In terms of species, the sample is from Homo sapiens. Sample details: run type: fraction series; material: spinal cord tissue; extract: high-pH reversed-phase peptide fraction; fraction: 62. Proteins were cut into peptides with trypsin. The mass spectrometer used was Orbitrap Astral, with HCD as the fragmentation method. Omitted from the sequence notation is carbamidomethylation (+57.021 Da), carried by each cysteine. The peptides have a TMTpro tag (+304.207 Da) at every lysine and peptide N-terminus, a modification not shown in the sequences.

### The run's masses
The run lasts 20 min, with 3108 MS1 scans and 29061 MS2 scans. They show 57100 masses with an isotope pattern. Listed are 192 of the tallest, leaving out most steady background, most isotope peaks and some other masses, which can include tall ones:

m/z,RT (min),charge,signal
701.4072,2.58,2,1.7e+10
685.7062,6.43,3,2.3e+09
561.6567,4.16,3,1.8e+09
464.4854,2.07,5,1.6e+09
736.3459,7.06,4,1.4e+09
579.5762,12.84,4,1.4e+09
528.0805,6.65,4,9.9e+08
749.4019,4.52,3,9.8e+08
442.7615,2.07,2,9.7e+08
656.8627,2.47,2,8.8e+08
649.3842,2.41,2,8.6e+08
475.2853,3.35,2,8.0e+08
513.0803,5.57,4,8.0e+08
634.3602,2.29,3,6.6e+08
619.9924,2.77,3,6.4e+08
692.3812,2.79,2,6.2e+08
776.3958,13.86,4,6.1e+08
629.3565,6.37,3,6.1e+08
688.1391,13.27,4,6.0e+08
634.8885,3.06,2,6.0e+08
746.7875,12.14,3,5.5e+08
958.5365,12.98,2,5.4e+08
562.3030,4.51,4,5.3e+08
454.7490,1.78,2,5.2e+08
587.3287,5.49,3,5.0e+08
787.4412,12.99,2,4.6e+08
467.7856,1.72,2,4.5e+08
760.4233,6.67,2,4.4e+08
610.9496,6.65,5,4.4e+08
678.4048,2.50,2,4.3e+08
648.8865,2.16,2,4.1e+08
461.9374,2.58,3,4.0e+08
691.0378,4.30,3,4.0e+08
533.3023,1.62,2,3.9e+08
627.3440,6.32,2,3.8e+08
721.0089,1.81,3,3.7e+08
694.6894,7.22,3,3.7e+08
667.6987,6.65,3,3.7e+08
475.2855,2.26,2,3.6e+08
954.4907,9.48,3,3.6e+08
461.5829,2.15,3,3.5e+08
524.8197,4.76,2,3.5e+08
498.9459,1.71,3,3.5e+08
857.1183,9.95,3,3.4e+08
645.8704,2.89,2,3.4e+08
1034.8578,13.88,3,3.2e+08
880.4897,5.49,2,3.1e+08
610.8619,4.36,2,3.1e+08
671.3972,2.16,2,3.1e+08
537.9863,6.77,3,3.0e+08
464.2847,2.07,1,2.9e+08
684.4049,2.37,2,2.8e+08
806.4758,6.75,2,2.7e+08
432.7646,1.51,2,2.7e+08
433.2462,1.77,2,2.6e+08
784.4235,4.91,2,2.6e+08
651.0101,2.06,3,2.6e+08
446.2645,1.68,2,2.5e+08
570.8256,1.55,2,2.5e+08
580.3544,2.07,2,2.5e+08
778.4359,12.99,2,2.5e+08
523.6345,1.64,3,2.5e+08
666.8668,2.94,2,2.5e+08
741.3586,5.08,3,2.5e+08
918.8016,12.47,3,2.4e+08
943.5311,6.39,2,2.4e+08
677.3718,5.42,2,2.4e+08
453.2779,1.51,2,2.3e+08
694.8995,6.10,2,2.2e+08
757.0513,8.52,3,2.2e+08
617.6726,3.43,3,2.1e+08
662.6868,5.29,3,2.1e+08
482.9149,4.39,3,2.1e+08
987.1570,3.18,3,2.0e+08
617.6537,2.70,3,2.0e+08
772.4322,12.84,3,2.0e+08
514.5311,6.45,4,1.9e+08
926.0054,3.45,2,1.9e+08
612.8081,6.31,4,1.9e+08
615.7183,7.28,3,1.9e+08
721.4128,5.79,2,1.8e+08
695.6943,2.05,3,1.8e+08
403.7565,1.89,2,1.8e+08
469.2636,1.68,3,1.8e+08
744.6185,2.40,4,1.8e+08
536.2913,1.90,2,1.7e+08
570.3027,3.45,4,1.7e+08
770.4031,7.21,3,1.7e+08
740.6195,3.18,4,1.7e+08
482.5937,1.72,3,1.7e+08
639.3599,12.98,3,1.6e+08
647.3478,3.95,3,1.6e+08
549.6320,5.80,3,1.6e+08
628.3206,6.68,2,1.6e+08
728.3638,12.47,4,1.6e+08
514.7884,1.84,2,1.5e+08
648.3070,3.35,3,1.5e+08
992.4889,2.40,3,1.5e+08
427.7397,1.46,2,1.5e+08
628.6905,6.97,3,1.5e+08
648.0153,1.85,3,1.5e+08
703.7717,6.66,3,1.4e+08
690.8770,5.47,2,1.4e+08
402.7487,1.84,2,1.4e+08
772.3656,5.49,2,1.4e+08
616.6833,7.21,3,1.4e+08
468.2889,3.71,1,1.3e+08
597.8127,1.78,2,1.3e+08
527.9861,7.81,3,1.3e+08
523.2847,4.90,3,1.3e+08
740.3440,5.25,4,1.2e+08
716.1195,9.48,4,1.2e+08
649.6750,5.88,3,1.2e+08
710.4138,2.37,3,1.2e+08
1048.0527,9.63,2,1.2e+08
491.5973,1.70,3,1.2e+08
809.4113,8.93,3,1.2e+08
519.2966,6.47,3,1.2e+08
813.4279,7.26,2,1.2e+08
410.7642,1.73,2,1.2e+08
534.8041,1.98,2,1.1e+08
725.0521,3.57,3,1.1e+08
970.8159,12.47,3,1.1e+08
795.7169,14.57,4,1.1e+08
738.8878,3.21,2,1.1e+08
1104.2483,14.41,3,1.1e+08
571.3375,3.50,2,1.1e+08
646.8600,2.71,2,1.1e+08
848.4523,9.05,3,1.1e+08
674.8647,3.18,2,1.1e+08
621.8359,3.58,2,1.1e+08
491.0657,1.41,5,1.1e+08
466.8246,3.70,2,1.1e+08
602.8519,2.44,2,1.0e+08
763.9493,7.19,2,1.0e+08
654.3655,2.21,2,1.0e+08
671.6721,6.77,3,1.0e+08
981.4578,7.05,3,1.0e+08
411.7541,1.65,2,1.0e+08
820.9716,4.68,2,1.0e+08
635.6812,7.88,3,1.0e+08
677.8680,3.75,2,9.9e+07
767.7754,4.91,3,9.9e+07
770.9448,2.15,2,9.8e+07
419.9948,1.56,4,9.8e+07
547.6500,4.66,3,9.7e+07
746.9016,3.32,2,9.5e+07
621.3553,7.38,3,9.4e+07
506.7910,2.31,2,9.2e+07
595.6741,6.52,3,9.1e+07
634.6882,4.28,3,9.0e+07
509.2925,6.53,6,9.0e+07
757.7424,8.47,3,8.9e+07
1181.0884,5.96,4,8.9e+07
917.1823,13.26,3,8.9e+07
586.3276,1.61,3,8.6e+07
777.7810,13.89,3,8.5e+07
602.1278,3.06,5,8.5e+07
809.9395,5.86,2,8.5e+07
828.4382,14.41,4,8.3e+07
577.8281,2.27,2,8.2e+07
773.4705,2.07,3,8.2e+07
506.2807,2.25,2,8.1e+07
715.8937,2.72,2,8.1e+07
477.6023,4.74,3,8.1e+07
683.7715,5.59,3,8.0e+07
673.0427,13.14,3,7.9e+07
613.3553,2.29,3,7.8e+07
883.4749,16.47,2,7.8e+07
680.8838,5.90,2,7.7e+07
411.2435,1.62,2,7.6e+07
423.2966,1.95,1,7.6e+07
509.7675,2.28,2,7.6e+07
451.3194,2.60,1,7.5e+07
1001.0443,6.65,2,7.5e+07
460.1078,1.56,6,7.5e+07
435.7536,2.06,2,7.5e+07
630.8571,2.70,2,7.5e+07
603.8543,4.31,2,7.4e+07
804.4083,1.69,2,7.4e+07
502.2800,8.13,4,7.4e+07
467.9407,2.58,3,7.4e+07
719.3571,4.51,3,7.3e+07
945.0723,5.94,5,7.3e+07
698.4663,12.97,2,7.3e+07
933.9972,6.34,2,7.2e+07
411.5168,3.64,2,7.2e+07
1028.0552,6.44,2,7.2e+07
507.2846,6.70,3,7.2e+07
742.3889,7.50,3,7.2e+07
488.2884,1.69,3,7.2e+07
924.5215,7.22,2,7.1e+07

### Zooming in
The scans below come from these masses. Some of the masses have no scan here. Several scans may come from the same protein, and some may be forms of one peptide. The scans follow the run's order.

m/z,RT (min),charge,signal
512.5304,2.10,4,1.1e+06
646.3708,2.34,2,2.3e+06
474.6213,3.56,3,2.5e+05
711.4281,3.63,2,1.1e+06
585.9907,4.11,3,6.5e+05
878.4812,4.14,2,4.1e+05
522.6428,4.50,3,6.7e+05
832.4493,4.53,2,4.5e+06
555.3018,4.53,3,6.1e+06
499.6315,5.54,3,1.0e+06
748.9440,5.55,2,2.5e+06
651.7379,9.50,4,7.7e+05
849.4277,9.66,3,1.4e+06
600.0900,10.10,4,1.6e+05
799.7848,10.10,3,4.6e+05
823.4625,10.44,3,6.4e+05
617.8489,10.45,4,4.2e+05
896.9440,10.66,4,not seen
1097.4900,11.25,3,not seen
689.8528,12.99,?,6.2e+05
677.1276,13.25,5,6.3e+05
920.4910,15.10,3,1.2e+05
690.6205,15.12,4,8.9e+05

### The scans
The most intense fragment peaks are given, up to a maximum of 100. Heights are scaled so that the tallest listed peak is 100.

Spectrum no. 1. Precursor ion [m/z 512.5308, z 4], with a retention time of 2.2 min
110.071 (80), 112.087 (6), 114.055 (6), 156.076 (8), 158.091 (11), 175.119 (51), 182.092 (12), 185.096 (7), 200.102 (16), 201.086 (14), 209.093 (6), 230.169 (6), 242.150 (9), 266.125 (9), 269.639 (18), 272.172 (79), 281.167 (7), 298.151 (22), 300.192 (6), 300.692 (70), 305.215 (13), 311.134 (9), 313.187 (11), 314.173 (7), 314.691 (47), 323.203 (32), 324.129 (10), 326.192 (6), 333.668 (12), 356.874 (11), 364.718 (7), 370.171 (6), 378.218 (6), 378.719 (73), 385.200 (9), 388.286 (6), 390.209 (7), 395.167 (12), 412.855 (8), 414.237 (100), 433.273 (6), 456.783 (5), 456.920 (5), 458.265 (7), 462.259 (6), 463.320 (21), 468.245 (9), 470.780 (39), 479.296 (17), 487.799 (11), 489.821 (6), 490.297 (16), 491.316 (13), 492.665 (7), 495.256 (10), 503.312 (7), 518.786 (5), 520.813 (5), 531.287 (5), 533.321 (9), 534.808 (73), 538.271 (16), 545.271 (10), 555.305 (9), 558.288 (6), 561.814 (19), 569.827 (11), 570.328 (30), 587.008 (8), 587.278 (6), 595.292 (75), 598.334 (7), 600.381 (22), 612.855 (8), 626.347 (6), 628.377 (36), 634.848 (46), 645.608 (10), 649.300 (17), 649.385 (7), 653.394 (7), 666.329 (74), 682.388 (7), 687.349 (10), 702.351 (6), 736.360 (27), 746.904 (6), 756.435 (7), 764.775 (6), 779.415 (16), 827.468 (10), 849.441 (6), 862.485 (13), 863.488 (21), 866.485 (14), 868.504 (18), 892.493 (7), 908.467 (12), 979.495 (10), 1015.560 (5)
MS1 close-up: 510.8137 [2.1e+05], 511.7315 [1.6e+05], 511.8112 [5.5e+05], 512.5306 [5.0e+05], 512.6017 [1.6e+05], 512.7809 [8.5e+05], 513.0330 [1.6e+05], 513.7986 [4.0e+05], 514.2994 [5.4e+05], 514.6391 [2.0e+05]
Peaks accounted for:
175.119	y1 +R
272.172	y2 +P
538.271	y4 +EH
269.639	y4 2+
666.329	y5 +Q
333.668	y5 2+
779.415	y6 +L
390.209	y6 2+
979.495	y8 +EA
598.334	b7 2+
158.091	y1-NH3
649.300	y5-NH3
313.187	internal-ALQ
314.173	internal-EAL
395.167	internal-QEH
110.071	immonium H
112.087	immonium R-NH3
305.215	intact tag
Likeliest peptide: RVFEMVEALQEHPR as its M+2 isotope
Reliability: 0.98
Protein: LLGL scribble cell polarity complex component 2 (LLGL2, Q6P1M3)

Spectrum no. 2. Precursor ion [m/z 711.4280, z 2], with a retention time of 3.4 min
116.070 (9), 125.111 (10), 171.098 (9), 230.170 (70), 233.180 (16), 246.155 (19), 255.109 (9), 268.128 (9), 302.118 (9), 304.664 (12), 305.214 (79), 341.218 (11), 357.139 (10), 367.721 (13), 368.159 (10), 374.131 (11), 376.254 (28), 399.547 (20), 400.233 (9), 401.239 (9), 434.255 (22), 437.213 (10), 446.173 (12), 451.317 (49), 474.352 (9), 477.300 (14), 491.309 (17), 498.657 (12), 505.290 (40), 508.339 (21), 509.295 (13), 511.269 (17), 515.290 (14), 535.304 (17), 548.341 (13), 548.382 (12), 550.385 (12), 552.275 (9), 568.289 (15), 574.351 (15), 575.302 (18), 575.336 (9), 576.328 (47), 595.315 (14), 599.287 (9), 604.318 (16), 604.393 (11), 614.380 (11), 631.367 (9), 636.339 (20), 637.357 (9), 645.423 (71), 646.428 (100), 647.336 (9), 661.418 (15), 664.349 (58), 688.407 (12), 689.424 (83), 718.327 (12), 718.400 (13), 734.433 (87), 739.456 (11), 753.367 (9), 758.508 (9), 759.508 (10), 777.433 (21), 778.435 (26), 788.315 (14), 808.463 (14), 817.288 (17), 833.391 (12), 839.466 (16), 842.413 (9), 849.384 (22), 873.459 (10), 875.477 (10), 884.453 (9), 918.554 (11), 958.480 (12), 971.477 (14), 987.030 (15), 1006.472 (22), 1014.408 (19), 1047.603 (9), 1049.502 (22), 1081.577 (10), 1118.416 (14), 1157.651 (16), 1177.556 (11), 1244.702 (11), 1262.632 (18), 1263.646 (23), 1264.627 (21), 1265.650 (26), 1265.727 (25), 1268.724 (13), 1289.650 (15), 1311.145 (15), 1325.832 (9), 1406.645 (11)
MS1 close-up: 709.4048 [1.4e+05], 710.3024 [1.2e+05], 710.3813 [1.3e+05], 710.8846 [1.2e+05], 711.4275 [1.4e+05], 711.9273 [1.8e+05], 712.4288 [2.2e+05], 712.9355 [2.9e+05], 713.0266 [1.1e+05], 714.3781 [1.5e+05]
Peaks accounted for:
451.317	y1 +K
548.382	y2 +P
645.423	y3 +P
758.508	y4 +I
434.255	b1 +E
535.304	b2 +T
664.349	b3 +E
777.433	b4 +I
305.214	intact tag
Likeliest peptide: ETEIPPK
Reliability: 0.90
Protein: Dystonin (DST, Q03001)

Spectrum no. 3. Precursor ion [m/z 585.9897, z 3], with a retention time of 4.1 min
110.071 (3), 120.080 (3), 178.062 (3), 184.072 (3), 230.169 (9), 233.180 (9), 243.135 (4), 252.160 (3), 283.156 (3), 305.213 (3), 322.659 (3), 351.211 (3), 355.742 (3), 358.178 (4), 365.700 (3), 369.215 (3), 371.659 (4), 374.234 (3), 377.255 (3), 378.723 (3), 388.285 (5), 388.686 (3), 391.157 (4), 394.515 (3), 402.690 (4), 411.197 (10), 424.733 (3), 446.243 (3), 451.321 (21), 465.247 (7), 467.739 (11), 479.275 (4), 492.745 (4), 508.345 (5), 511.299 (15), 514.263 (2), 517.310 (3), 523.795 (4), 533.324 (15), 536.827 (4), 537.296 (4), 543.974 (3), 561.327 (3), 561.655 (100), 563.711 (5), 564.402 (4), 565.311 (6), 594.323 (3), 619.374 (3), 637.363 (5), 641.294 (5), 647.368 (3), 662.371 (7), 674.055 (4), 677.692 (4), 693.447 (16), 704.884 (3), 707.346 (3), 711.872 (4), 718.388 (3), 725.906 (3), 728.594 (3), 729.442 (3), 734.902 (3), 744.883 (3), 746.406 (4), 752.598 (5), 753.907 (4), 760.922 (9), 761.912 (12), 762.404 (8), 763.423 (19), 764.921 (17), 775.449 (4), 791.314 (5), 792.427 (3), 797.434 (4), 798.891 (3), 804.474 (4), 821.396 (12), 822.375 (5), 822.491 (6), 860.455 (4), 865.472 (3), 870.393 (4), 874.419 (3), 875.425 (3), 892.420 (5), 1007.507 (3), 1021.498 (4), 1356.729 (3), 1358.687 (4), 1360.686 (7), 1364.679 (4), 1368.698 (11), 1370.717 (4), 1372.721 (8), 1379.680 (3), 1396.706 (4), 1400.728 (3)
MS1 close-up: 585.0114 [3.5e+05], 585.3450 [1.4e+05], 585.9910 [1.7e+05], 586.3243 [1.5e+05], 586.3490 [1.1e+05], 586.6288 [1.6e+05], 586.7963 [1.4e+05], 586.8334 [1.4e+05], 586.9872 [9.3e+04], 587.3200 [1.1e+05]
Peaks accounted for:
451.321	y1 +K
564.402	y2 +I
693.447	y3 +E
822.491	y4 +E
465.247	b1 +C
707.346	b3 +QN
821.396	b4 +N
804.474	y4-H2O
637.363	y8-H2O 2+
565.311	a2
305.213	intact tag
Likeliest peptide: CQNNLEEIK
Reliability: 0.90
Protein: Dystonin (DST, Q03001)

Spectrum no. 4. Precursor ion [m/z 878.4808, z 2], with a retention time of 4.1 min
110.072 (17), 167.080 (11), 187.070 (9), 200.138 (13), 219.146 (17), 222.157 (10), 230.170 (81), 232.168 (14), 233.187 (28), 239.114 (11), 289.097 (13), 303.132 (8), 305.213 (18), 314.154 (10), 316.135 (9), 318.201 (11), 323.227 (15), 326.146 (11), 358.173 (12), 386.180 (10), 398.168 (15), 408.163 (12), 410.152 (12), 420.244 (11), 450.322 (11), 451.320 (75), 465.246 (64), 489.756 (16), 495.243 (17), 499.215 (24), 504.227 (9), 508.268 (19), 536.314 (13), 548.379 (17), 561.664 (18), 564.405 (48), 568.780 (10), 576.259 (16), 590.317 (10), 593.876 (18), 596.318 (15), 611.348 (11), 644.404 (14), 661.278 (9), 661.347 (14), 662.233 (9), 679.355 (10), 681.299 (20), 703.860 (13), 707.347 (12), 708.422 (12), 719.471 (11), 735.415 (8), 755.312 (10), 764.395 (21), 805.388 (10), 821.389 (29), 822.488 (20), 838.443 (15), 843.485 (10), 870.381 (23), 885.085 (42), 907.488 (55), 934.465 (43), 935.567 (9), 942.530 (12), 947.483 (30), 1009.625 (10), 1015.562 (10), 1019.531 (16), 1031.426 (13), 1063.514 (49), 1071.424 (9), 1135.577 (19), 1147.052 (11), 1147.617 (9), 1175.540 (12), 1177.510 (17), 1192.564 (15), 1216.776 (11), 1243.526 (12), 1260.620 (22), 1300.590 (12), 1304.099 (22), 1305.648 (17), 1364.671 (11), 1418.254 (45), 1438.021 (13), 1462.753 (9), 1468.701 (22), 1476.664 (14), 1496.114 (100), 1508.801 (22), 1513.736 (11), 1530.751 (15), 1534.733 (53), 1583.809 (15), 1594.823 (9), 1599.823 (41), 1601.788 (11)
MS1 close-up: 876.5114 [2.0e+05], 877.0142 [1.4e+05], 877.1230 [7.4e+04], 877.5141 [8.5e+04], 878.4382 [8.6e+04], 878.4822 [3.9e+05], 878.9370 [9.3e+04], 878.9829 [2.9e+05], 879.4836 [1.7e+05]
Same neutral mass as scan 3, at another charge and at about the same time. Recurring here: that scan's b1, b3, b4, y1, y2 and y4.
Peaks accounted for:
451.320	y1 +K
564.405	y2 +I
822.488	y4 +EE
935.567	y5 +L
465.246	b1 +C
707.347	b3 +QN
821.389	b4 +N
934.465	b5 +L
1063.514	b6 +E
1192.564	b7 +E
1305.648	b8 +I
1175.540	b7-NH3
679.355	a3
305.213	intact tag
Likeliest peptide: CQNNLEEIK
Reliability: 0.99
Protein: Dystonin (DST, Q03001)

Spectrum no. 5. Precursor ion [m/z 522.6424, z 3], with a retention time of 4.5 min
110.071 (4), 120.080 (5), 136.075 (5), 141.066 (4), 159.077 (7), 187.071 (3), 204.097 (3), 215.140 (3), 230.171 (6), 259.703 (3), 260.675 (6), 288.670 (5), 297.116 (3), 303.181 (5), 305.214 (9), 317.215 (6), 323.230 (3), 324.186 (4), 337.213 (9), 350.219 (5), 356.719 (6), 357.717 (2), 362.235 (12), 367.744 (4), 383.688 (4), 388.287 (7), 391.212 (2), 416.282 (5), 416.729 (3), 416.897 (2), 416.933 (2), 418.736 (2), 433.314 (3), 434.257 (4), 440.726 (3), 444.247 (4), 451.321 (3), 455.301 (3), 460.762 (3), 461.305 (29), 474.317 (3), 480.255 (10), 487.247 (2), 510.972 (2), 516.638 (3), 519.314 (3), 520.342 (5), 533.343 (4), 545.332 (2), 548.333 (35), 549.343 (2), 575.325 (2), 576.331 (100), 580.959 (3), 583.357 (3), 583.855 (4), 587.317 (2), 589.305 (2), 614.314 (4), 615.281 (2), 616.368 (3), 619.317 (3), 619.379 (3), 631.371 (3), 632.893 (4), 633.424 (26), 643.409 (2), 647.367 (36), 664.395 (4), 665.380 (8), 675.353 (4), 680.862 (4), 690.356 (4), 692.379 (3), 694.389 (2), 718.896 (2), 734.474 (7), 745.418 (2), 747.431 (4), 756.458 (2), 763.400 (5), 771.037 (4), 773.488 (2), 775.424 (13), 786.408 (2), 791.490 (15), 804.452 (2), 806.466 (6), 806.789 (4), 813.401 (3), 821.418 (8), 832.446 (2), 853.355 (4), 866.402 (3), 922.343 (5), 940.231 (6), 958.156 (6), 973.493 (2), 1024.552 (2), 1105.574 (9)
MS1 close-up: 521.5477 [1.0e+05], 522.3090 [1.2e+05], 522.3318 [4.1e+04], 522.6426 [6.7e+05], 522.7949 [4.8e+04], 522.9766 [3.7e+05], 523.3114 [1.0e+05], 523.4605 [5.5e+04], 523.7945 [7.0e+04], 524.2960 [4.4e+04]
Peaks accounted for:
451.321	y1 +K
520.342	y2 +S(-h2o)
260.675	y2 2+
633.424	y3 +L
317.215	y3 2+
734.474	y4 +T
367.744	y4 2+
791.490	y5 +G
362.235	b1 +G
461.305	b2 +V
576.331	b3 +D
647.367	b4 +A
775.424	b5 +Q
832.446	b6 +G
773.488	y5-H2O
433.314	a2
548.333	a3
747.431	a5
804.452	a6
516.638	precursor-H2O 3+
141.066	internal-GT-H2O
159.077	internal-GT
187.071	internal-DA
215.140	internal-TL
305.214	intact tag
Likeliest peptide: GVDAQGTLS(-h2o)K
Reliability: 0.90
Protein: Myelin basic protein (MBP, P02686)

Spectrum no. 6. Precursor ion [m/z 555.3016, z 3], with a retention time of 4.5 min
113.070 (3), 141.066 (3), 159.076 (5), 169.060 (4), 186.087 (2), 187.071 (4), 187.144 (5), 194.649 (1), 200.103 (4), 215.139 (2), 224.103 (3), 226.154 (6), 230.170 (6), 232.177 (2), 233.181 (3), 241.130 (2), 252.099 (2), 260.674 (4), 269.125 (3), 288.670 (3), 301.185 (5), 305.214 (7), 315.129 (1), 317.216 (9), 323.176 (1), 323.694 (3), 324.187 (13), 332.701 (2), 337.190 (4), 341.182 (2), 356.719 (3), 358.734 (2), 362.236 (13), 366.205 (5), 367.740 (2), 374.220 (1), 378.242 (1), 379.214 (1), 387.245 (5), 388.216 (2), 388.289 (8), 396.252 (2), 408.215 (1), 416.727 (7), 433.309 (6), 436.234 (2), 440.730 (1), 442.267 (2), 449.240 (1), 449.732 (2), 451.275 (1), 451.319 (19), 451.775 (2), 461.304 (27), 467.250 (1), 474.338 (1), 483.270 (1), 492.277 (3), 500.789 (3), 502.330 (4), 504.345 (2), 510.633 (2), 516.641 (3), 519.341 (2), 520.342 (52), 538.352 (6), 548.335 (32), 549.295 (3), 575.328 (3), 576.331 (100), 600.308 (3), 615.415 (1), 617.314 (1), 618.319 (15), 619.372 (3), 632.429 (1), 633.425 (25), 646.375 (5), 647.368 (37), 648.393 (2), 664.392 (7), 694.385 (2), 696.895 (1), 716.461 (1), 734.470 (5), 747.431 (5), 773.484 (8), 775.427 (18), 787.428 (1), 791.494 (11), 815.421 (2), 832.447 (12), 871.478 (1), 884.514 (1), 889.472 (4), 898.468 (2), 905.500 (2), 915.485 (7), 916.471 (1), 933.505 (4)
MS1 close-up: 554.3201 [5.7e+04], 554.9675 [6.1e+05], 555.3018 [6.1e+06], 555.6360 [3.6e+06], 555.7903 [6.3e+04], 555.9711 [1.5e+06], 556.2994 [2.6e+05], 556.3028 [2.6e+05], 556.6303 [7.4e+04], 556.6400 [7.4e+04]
Relative to scan 5, the neutral mass is about 97.98 Da heavier. Recurring here: that scan's b1, b2, b3, b4, b5, b6 and y1. Moved by the same mass, divided by the ion's charge: scan 5's y2 to 618.319, y3 2+ to 366.205, y4 2+ to 416.727, y5 to 889.472.
Peaks accounted for:
451.319	y1 +K
618.319	y2 +S(ph)
366.205	y3 2+ +L
416.727	y4 2+ +T
889.472	y5 +G
362.236	b1 +G
461.304	b2 +V
576.331	b3 +D
647.368	b4 +A
775.427	b5 +Q
832.447	b6 +G
933.505	b7 +T
520.342	y2-H3PO4
600.308	y2-H2O
260.674	y2-H3PO4 2+
633.425	y3-H3PO4
317.216	y3-H3PO4 2+
734.470	y4-H3PO4
367.740	y4-H3PO4 2+
408.215	y4-NH3 2+
791.494	y5-H3PO4
396.252	y5-H3PO4 2+
436.234	y5-H2O 2+
815.421	b6-NH3
915.485	b7-H2O
916.471	b7-NH3
433.309	a2
548.335	a3
619.372	a4
747.431	a5
905.500	a7
549.295	precursor-H2O 3+
141.066	internal-GT-H2O
159.076	internal-GT
186.087	internal-QG
187.071	internal-DA
187.144	internal-TL-CO
200.103	internal-AQ
215.139	internal-TL
315.129	internal-DAQ
305.214	intact tag
Likeliest peptide: GVDAQGTLS(ph)K
Reliability: 0.99
Protein: Myelin basic protein (MBP, P02686)

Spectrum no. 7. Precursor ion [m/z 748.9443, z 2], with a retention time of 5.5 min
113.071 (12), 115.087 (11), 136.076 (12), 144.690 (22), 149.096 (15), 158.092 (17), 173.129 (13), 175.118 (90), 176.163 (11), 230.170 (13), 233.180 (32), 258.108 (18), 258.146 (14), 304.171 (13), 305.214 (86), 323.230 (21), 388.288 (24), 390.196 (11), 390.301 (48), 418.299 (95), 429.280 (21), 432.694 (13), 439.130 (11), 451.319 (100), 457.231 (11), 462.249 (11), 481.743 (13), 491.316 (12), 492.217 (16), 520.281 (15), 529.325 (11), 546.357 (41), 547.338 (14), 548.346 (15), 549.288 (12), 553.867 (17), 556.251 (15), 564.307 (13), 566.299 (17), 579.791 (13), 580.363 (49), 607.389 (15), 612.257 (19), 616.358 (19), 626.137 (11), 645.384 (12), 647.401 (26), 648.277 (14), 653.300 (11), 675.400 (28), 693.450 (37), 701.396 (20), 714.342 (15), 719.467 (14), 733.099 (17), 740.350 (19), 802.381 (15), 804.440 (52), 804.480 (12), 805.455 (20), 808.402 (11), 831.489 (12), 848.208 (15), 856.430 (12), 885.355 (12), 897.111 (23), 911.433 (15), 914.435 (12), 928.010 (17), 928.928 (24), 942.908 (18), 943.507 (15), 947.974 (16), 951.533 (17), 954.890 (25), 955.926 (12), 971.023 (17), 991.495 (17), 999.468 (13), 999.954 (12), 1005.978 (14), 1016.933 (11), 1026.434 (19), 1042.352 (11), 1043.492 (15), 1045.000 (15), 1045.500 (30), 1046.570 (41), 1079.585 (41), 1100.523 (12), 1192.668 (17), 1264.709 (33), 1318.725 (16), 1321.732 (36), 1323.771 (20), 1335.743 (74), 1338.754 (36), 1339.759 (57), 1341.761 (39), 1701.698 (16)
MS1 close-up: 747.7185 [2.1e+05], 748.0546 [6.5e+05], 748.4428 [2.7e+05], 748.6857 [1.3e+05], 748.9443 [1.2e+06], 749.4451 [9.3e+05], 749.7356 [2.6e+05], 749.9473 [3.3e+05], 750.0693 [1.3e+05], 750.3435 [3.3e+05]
Peaks accounted for:
451.319	y1 +K
580.363	y2 +E
693.450	y3 +L
951.533	y5 +EE
1079.585	y6 +Q
418.299	b1 +L
546.357	b2 +Q
675.400	b3 +E
804.440	b4 +E
1046.570	b6 +LE
804.480	y4-H2O
529.325	b2-NH3
390.301	a1
647.401	a3
305.214	intact tag
Likeliest peptide: LQEELEK
Reliability: 0.85
Protein: Dystonin (DST, Q03001) (or a close relative)

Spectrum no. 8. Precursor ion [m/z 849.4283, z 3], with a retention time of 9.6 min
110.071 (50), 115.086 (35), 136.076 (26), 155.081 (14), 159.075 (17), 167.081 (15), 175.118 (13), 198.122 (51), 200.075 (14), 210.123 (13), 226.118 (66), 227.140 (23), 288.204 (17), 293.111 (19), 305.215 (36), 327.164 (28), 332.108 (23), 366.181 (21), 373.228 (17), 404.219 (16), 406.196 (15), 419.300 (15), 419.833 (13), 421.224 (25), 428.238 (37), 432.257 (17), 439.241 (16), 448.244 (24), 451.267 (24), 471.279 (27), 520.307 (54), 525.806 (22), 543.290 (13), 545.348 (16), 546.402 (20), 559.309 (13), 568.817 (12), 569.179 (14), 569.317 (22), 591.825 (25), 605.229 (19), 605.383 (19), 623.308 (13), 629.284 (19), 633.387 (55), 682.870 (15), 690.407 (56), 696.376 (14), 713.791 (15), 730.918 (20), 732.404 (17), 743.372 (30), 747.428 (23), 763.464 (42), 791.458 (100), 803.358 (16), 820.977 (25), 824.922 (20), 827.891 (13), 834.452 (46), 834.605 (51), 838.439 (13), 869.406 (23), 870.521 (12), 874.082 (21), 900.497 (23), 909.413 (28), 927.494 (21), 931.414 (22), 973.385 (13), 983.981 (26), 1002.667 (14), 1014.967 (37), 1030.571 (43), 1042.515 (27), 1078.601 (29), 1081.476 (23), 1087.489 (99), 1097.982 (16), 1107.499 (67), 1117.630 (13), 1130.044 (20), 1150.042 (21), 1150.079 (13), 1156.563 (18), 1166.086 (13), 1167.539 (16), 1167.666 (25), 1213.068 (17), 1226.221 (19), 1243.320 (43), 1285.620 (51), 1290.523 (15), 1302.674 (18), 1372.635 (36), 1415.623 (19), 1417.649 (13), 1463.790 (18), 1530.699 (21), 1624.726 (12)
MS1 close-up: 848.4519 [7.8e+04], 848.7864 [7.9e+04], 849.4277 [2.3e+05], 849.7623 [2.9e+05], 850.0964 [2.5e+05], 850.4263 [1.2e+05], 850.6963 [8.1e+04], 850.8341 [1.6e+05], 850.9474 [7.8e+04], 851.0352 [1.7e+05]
Peaks accounted for:
175.118	y1 +R
288.204	y2 +L
451.267	y3 +Y
743.372	y5 +YE
927.494	y7 +AL
1042.515	y8 +D
1156.563	y9 +N
1285.620	y10 +E
1372.635	y11 +S
1530.699	y13 +TG
520.307	b3 +GGT
633.387	b4 +L
690.407	b5 +G
791.458	b6 +T
1117.630	b9 +PQT
838.439	y6-H2O
869.406	y15-H2O 2+
763.464	a6
327.164	internal-TPQ
406.196	internal-LYE
136.076	immonium Y
305.215	intact tag
Likeliest peptide: GGTLGTPQTGSENDALYEYLR
Reliability: 0.99
Protein: Tetranectin (CLEC3B, P05452)

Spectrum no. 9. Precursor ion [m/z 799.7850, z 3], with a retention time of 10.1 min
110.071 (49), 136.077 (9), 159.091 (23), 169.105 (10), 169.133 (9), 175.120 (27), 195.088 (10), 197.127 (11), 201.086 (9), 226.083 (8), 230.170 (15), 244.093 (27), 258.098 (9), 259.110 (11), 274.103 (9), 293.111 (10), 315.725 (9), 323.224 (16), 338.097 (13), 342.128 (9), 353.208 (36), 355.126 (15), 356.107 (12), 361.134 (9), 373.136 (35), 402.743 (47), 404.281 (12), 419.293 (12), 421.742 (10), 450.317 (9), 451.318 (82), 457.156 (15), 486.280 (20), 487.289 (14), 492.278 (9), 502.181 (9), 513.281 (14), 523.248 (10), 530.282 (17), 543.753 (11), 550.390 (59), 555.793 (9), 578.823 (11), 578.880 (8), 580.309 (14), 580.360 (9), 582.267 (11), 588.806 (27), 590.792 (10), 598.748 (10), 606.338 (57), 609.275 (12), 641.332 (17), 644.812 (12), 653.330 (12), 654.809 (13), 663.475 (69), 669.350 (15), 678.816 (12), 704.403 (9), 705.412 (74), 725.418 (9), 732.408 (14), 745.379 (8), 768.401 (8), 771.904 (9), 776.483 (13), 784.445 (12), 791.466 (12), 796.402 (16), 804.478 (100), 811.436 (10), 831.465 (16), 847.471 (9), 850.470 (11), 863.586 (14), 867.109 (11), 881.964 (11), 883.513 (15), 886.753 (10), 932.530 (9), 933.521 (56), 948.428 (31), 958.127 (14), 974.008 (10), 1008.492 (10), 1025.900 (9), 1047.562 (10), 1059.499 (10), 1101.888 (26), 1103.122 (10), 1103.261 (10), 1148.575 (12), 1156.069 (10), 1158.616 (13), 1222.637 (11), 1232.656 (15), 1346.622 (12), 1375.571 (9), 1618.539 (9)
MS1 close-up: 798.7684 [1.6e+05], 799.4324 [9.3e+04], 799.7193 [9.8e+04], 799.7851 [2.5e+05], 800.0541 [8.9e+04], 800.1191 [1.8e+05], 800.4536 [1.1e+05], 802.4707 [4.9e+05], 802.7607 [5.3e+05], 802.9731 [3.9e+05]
Peaks accounted for:
451.318	y1 +K
550.390	y2 +V
663.475	y3 +I
863.586	y5 +SI
606.338	b3 +SVD
705.412	b4 +V
804.478	b5 +V
933.521	b6 +E
1047.562	b7 +N
776.483	a5
355.126	internal-ENE-H2O
373.136	internal-ENE
502.181	internal-ENEE
Likeliest peptide: SVDVVENEEASASIIVK
Reliability: 0.99
Protein: Dihydropteridine reductase (QDPR, P09417)

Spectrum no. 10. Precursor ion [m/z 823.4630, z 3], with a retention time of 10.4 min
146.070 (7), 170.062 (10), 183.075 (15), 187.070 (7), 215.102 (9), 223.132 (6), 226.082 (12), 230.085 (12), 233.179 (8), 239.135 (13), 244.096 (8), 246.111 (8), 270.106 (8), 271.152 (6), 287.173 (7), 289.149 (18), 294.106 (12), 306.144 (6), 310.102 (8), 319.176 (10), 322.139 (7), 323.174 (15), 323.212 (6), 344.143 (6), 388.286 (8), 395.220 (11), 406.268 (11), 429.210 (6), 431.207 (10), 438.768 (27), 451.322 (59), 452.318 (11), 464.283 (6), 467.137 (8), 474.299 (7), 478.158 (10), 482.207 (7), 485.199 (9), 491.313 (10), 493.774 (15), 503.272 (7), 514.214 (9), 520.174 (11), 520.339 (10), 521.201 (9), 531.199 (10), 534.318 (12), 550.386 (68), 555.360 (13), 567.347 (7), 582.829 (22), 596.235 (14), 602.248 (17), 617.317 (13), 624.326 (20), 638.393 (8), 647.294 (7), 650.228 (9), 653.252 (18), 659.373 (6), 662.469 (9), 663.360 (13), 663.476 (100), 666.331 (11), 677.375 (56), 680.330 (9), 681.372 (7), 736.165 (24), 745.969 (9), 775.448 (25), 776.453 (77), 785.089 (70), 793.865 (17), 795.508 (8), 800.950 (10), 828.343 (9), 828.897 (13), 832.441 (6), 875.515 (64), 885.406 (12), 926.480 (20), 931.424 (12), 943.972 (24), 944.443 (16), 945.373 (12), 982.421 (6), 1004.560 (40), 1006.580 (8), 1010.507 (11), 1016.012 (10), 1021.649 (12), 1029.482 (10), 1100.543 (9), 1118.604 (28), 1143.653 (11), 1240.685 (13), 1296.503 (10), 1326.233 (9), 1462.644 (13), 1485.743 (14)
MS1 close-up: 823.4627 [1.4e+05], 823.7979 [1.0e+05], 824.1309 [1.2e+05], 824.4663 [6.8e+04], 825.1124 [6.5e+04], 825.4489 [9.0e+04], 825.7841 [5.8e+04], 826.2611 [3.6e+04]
Relative to scan 9, this peptide measures about 71.03 Da heavier. Recurring here: scan 9's y1, y2 and y3. Moved by the same mass: that scan's b3 to 677.375 (b4 here), b4 to 776.453 (b5 here), b5 to 875.515 (b6 here), b6 to 1004.560 (b7 here), b7 to 1118.604 (b8 here).
Peaks accounted for:
451.322	y1 +K
550.386	y2 +V
663.476	y3 +I
1021.649	y7
677.375	b4
776.453	b5 +V
875.515	b6 +V
1004.560	b7 +E
1118.604	b8 +N
659.373	b4-H2O
246.111	internal-SAS
Likeliest peptide: ASVDVVENEEASASIIVK
Reliability: 0.99
Protein: Dihydropteridine reductase (QDPR, P09417)

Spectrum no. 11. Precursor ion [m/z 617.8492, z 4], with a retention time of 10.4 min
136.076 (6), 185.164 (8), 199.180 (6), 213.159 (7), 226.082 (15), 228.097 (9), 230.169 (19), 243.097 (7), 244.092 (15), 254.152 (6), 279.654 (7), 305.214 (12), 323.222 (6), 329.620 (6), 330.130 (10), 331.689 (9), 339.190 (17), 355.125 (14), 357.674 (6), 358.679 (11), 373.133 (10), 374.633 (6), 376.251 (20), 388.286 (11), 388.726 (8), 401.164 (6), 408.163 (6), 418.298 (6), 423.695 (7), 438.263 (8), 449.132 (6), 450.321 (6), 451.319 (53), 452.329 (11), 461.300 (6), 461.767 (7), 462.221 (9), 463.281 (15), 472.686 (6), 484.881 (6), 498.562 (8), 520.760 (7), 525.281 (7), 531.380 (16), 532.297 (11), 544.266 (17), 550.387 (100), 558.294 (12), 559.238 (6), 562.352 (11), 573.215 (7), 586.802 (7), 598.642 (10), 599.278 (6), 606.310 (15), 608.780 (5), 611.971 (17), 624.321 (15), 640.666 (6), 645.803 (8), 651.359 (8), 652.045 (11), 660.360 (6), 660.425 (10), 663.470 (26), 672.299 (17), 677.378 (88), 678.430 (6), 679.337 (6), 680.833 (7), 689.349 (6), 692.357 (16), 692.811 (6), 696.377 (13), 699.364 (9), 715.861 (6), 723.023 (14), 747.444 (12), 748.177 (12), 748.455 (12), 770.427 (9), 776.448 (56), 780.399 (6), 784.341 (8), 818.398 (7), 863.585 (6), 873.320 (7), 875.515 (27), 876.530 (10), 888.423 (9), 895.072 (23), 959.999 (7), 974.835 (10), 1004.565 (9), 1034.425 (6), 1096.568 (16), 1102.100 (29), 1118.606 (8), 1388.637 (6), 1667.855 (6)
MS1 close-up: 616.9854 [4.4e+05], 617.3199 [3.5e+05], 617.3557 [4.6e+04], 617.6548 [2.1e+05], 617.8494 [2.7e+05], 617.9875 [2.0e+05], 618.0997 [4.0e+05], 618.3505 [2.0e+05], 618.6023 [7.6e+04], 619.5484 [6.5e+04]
The same neutral mass as scan 10, at another charge and at about the same time. The peaks in common include that scan's b4, b5, b6, b7, b8, y1, y2 and y3.
Peaks accounted for:
451.319	y1 +K
550.387	y2 +V
663.470	y3 +I
863.585	y5 +SI
376.251	b1 +A
463.281	b2 +S
562.352	b3 +V
677.378	b4 +D
776.448	b5 +V
875.515	b6 +V
1004.565	b7 +E
1118.606	b8 +N
748.455	a5
330.130	internal-EEA
355.125	internal-ENE-H2O
373.133	internal-ENE
305.214	intact tag
Likeliest peptide: ASVDVVENEEASASIIVK
Reliability: 0.99
Protein: Dihydropteridine reductase (QDPR, P09417)

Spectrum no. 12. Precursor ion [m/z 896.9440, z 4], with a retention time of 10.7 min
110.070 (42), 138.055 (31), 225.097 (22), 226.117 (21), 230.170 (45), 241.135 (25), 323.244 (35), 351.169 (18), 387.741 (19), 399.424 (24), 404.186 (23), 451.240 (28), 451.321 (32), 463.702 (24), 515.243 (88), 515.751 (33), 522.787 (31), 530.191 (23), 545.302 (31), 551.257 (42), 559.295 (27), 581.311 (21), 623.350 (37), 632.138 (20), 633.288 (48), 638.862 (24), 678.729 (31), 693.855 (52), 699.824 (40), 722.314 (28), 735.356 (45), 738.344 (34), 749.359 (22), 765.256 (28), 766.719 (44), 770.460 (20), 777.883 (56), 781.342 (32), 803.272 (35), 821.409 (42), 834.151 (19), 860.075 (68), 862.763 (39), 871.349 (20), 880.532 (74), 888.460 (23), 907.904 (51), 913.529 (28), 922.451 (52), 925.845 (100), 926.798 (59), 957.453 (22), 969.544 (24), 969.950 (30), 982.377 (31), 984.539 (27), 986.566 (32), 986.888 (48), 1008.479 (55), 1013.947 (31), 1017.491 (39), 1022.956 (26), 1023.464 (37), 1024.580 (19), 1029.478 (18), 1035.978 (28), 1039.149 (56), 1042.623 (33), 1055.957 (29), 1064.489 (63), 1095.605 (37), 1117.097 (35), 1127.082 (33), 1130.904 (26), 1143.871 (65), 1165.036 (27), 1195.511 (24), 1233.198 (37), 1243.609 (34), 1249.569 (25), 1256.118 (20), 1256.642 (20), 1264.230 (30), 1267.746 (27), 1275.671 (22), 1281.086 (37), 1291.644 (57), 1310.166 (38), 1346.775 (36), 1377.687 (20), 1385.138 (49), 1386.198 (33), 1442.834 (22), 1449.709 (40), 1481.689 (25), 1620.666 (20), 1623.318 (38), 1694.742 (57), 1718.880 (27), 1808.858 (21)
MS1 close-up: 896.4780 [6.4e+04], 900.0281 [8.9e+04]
Peaks accounted for:
451.321	y1 +K
1029.478	b6
515.243	b6 2+
699.824	b10 2+
749.359	b11 2+ +V
907.904	b14 2+ +GME
1022.956	b16 2+ +TE
1013.947	b16-H2O 2+
110.070	immonium H
1023.464	b16 2+ isotope
Likeliest peptide: AEEHEESQGPVGMETETINQQLNMFK
Reliability: 0.90
Protein: Dystonin (DST, Q03001)

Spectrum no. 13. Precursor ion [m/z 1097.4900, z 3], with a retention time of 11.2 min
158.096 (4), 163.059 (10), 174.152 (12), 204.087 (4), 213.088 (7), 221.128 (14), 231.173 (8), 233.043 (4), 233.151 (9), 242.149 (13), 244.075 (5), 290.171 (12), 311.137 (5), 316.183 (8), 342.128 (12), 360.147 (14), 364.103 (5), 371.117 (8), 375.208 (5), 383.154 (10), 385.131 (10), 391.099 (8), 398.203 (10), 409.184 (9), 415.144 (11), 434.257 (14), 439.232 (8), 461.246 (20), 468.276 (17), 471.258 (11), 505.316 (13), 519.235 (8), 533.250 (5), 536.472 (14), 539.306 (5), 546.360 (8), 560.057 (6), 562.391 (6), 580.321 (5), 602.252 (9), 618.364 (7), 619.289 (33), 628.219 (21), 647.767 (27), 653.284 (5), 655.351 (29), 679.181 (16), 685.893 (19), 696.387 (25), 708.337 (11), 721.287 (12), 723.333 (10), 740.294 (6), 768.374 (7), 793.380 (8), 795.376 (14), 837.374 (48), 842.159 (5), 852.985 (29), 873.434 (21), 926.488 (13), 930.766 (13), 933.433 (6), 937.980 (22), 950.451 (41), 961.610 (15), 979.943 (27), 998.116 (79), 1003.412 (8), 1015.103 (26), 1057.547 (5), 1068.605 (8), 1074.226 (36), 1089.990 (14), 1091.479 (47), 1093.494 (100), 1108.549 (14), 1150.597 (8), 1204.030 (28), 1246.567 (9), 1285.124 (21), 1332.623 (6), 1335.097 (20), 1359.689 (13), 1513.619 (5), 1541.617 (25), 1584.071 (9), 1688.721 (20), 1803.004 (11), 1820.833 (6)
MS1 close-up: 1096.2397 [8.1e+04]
Peaks accounted for:
233.151	y2 +TL
290.171	y3 +G
1332.623	y15
434.257	b1 +E
723.333	b3 +CE
837.374	b4 +N
1513.619	b9
1335.097	b21 2+
1089.990	b15-H2O 2+
1091.479	precursor-H2O 3+
Likeliest peptide: ECENCDCLQGFQLTHSLGGGTGSGMGTL
Reliability: 0.65
Protein: Tubulin beta-3 chain (TUBB3, Q13509), if the peptide is right

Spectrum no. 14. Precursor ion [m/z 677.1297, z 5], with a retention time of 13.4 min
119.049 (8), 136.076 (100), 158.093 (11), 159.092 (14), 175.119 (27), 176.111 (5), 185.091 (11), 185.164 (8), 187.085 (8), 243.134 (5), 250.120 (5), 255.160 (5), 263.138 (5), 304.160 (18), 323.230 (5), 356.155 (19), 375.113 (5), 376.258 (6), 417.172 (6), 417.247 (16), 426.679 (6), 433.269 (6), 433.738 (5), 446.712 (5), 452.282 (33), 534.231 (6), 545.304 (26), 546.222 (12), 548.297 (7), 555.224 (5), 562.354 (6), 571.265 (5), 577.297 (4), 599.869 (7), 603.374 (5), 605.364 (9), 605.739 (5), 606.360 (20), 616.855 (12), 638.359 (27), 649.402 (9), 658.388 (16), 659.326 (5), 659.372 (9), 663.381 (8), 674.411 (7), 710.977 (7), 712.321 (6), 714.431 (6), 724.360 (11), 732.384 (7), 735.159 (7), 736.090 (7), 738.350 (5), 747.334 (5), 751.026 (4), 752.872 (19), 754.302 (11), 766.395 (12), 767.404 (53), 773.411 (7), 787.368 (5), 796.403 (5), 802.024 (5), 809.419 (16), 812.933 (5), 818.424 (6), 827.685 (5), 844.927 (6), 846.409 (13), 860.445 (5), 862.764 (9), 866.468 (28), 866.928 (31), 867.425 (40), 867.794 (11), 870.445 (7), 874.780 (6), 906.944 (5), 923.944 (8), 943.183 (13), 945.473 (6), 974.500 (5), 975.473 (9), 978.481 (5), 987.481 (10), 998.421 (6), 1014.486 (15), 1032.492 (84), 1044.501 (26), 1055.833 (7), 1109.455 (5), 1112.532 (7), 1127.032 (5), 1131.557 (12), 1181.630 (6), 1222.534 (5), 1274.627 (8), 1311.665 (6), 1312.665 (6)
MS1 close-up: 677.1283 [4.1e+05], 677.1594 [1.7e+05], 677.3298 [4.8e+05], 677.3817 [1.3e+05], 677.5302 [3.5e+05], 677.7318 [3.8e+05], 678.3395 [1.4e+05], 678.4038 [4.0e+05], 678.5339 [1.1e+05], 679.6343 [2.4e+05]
Peaks accounted for:
175.119	y1 +R
304.160	y2 +E
417.247	y3 +L
545.304	y4 +Q
658.388	y5 +L
773.411	y6 +D
860.445	y7 +S
975.473	y8 +D
1032.492	y9 +G
1131.557	y10 +V
452.282	b1 +F
638.359	b2 +W
767.404	b3 +E
866.468	b4 +V
1181.630	b7 +ISD
724.360	b9 2+ +EH
752.872	b10 2+ +G
809.419	b11 2+ +I
866.928	b12 2+ +D
987.481	b15 2+ +PSG
1044.501	b16 2+ +N
158.093	y1-NH3
1014.486	y9-H2O
978.481	b15-H2O 2+
185.091	internal-PS
243.134	internal-LE
263.138	internal-YV
356.155	internal-PSGN
375.113	internal-GDSD
136.076	immonium Y
159.092	immonium W
867.425	b12 2+ isotope
Likeliest peptide: FWEVISDEHGIDPSGNYVGDSDLQLER
Reliability: 0.99
Protein: Tubulin beta-3 chain (TUBB3, Q13509)

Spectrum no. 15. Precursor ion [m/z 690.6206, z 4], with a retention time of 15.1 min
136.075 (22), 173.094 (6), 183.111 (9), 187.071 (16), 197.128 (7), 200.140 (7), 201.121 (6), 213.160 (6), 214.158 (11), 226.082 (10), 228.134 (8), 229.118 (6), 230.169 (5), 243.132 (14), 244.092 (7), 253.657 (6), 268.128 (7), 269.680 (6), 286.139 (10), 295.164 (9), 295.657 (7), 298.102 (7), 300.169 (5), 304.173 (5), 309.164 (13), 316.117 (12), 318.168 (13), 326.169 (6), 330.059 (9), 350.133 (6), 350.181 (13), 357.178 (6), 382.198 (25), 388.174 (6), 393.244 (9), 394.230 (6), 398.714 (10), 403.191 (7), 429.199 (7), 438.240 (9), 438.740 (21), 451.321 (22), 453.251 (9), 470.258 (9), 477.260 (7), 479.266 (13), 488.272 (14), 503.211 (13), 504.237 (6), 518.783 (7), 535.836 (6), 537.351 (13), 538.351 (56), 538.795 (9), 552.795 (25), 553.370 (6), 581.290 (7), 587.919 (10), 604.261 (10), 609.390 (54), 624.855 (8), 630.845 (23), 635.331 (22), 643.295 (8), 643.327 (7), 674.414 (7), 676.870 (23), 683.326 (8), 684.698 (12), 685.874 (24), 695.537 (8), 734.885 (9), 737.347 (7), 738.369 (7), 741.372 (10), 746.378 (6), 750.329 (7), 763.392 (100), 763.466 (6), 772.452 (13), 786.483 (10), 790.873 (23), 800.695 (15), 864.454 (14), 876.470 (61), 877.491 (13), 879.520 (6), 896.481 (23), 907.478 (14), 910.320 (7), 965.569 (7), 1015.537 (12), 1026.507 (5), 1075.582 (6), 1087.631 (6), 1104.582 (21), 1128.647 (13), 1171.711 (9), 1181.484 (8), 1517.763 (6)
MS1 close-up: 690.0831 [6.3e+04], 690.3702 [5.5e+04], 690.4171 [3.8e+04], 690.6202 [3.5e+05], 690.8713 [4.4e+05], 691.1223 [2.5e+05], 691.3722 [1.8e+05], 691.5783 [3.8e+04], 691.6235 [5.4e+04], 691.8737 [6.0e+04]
Peaks accounted for:
451.321	y1 +K
538.351	y2 +S
269.680	y2 2+
609.390	y3 +A
772.452	y4 +Y
1015.537	y6 +NE
685.874	y9 2+ +ELI
635.331	b3 +NSE
763.392	b4 +Q
876.470	b5 +I
1104.582	b7 +VE
676.870	y9-H2O 2+
488.272	b2-H2O
268.128	internal-EVG-H2O
286.139	internal-EVG
357.178	internal-INE
429.199	internal-GEEL
470.258	internal-EQIV
136.075	immonium Y
Likeliest peptide: NSEQIVEVGEELINEYASK
Reliability: 0.99
Protein: ER membrane protein complex subunit 2 (EMC2, Q15006)

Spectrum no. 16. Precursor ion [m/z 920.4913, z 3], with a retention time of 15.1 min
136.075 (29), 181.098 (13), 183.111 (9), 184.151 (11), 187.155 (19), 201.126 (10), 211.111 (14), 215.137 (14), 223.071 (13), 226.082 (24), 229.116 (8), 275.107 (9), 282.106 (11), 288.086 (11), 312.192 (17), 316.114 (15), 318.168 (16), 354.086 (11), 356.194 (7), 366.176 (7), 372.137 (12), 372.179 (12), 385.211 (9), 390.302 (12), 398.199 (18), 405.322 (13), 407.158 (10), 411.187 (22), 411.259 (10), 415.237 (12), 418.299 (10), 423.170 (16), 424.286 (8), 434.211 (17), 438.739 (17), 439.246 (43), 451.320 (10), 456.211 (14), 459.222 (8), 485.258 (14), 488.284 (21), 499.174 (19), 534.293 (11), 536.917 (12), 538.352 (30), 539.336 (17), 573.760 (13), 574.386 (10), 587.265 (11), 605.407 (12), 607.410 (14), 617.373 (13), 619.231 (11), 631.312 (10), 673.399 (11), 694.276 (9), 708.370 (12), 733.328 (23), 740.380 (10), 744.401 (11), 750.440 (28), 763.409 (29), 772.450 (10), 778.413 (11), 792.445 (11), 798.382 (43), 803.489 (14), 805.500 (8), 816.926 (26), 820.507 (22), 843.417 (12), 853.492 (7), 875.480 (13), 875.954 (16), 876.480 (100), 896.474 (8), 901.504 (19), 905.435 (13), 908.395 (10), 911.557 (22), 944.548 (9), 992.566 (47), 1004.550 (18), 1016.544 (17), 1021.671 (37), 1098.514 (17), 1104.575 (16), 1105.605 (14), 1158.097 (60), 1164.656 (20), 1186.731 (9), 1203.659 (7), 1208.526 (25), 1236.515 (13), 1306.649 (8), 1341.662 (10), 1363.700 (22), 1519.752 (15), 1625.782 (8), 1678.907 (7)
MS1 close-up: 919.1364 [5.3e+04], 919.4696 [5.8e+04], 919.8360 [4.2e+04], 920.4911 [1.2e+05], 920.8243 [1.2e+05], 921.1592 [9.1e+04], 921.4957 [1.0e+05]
Same neutral mass as scan 15, in a different charge state and at about the same time. Recurring here: that scan's b5, b7, y1, y2 and y4.
Peaks accounted for:
451.320	y1 +K
538.352	y2 +S
772.450	y4 +YA
901.504	y5 +E
876.480	b5
1104.575	b7 +VE
1203.659	b8 +V
488.284	b2-H2O
136.075	immonium Y
Likeliest peptide: NSEQIVEVGEELINEYASK
Reliability: 0.90
Protein: ER membrane protein complex subunit 2 (EMC2, Q15006)

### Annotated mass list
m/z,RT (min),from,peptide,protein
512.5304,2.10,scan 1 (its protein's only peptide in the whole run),RVFEMVEALQEHPR as its M+2 isotope,LLGL2 (rests on one peptide)
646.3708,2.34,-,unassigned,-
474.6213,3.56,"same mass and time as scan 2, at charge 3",ETEIPPK,DST
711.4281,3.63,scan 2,ETEIPPK,DST
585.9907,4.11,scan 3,CQNNLEEIK,DST
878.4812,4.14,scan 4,CQNNLEEIK,DST
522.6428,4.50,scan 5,GVDAQGTLS(-h2o)K,MBP
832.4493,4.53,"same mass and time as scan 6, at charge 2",GVDAQGTLS(ph)K,MBP
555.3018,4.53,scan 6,GVDAQGTLS(ph)K,MBP
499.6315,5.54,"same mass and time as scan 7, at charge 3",LQEELEK,DST (or a close relative)
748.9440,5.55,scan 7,LQEELEK,DST (or a close relative)
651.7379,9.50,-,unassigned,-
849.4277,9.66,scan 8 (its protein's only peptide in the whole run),GGTLGTPQTGSENDALYEYLR,CLEC3B (rests on one peptide)
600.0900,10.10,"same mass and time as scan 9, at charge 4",SVDVVENEEASASIIVK,QDPR
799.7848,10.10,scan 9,SVDVVENEEASASIIVK,QDPR
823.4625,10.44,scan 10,ASVDVVENEEASASIIVK,QDPR
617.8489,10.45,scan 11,ASVDVVENEEASASIIVK,QDPR
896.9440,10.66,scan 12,AEEHEESQGPVGMETETINQQLNMFK,DST
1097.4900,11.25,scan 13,ECENCDCLQGFQLTHSLGGGTGSGMGTL (uncertain),"TUBB3, if the peptide is right"
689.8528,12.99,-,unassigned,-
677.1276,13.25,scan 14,FWEVISDEHGIDPSGNYVGDSDLQLER,TUBB3
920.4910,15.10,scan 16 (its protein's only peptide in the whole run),NSEQIVEVGEELINEYASK,EMC2 (rests on one peptide)
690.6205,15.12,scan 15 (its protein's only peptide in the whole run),NSEQIVEVGEELINEYASK,EMC2 (rests on one peptide)

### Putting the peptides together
- Scans 2, 3, 4, 7 and 12: 4 peptides of Dystonin (DST, Q03001). These scans cover residues 318-324, 3921-3927, 4974-4982 and 5300-5325 of its 7570 residues. 1 of the peptides could also come from a close relative.
- Scans 9, 10 and 11: 2 peptides of Dihydropteridine reductase (QDPR, P09417). These scans cover residues 38-55 of its 244 residues.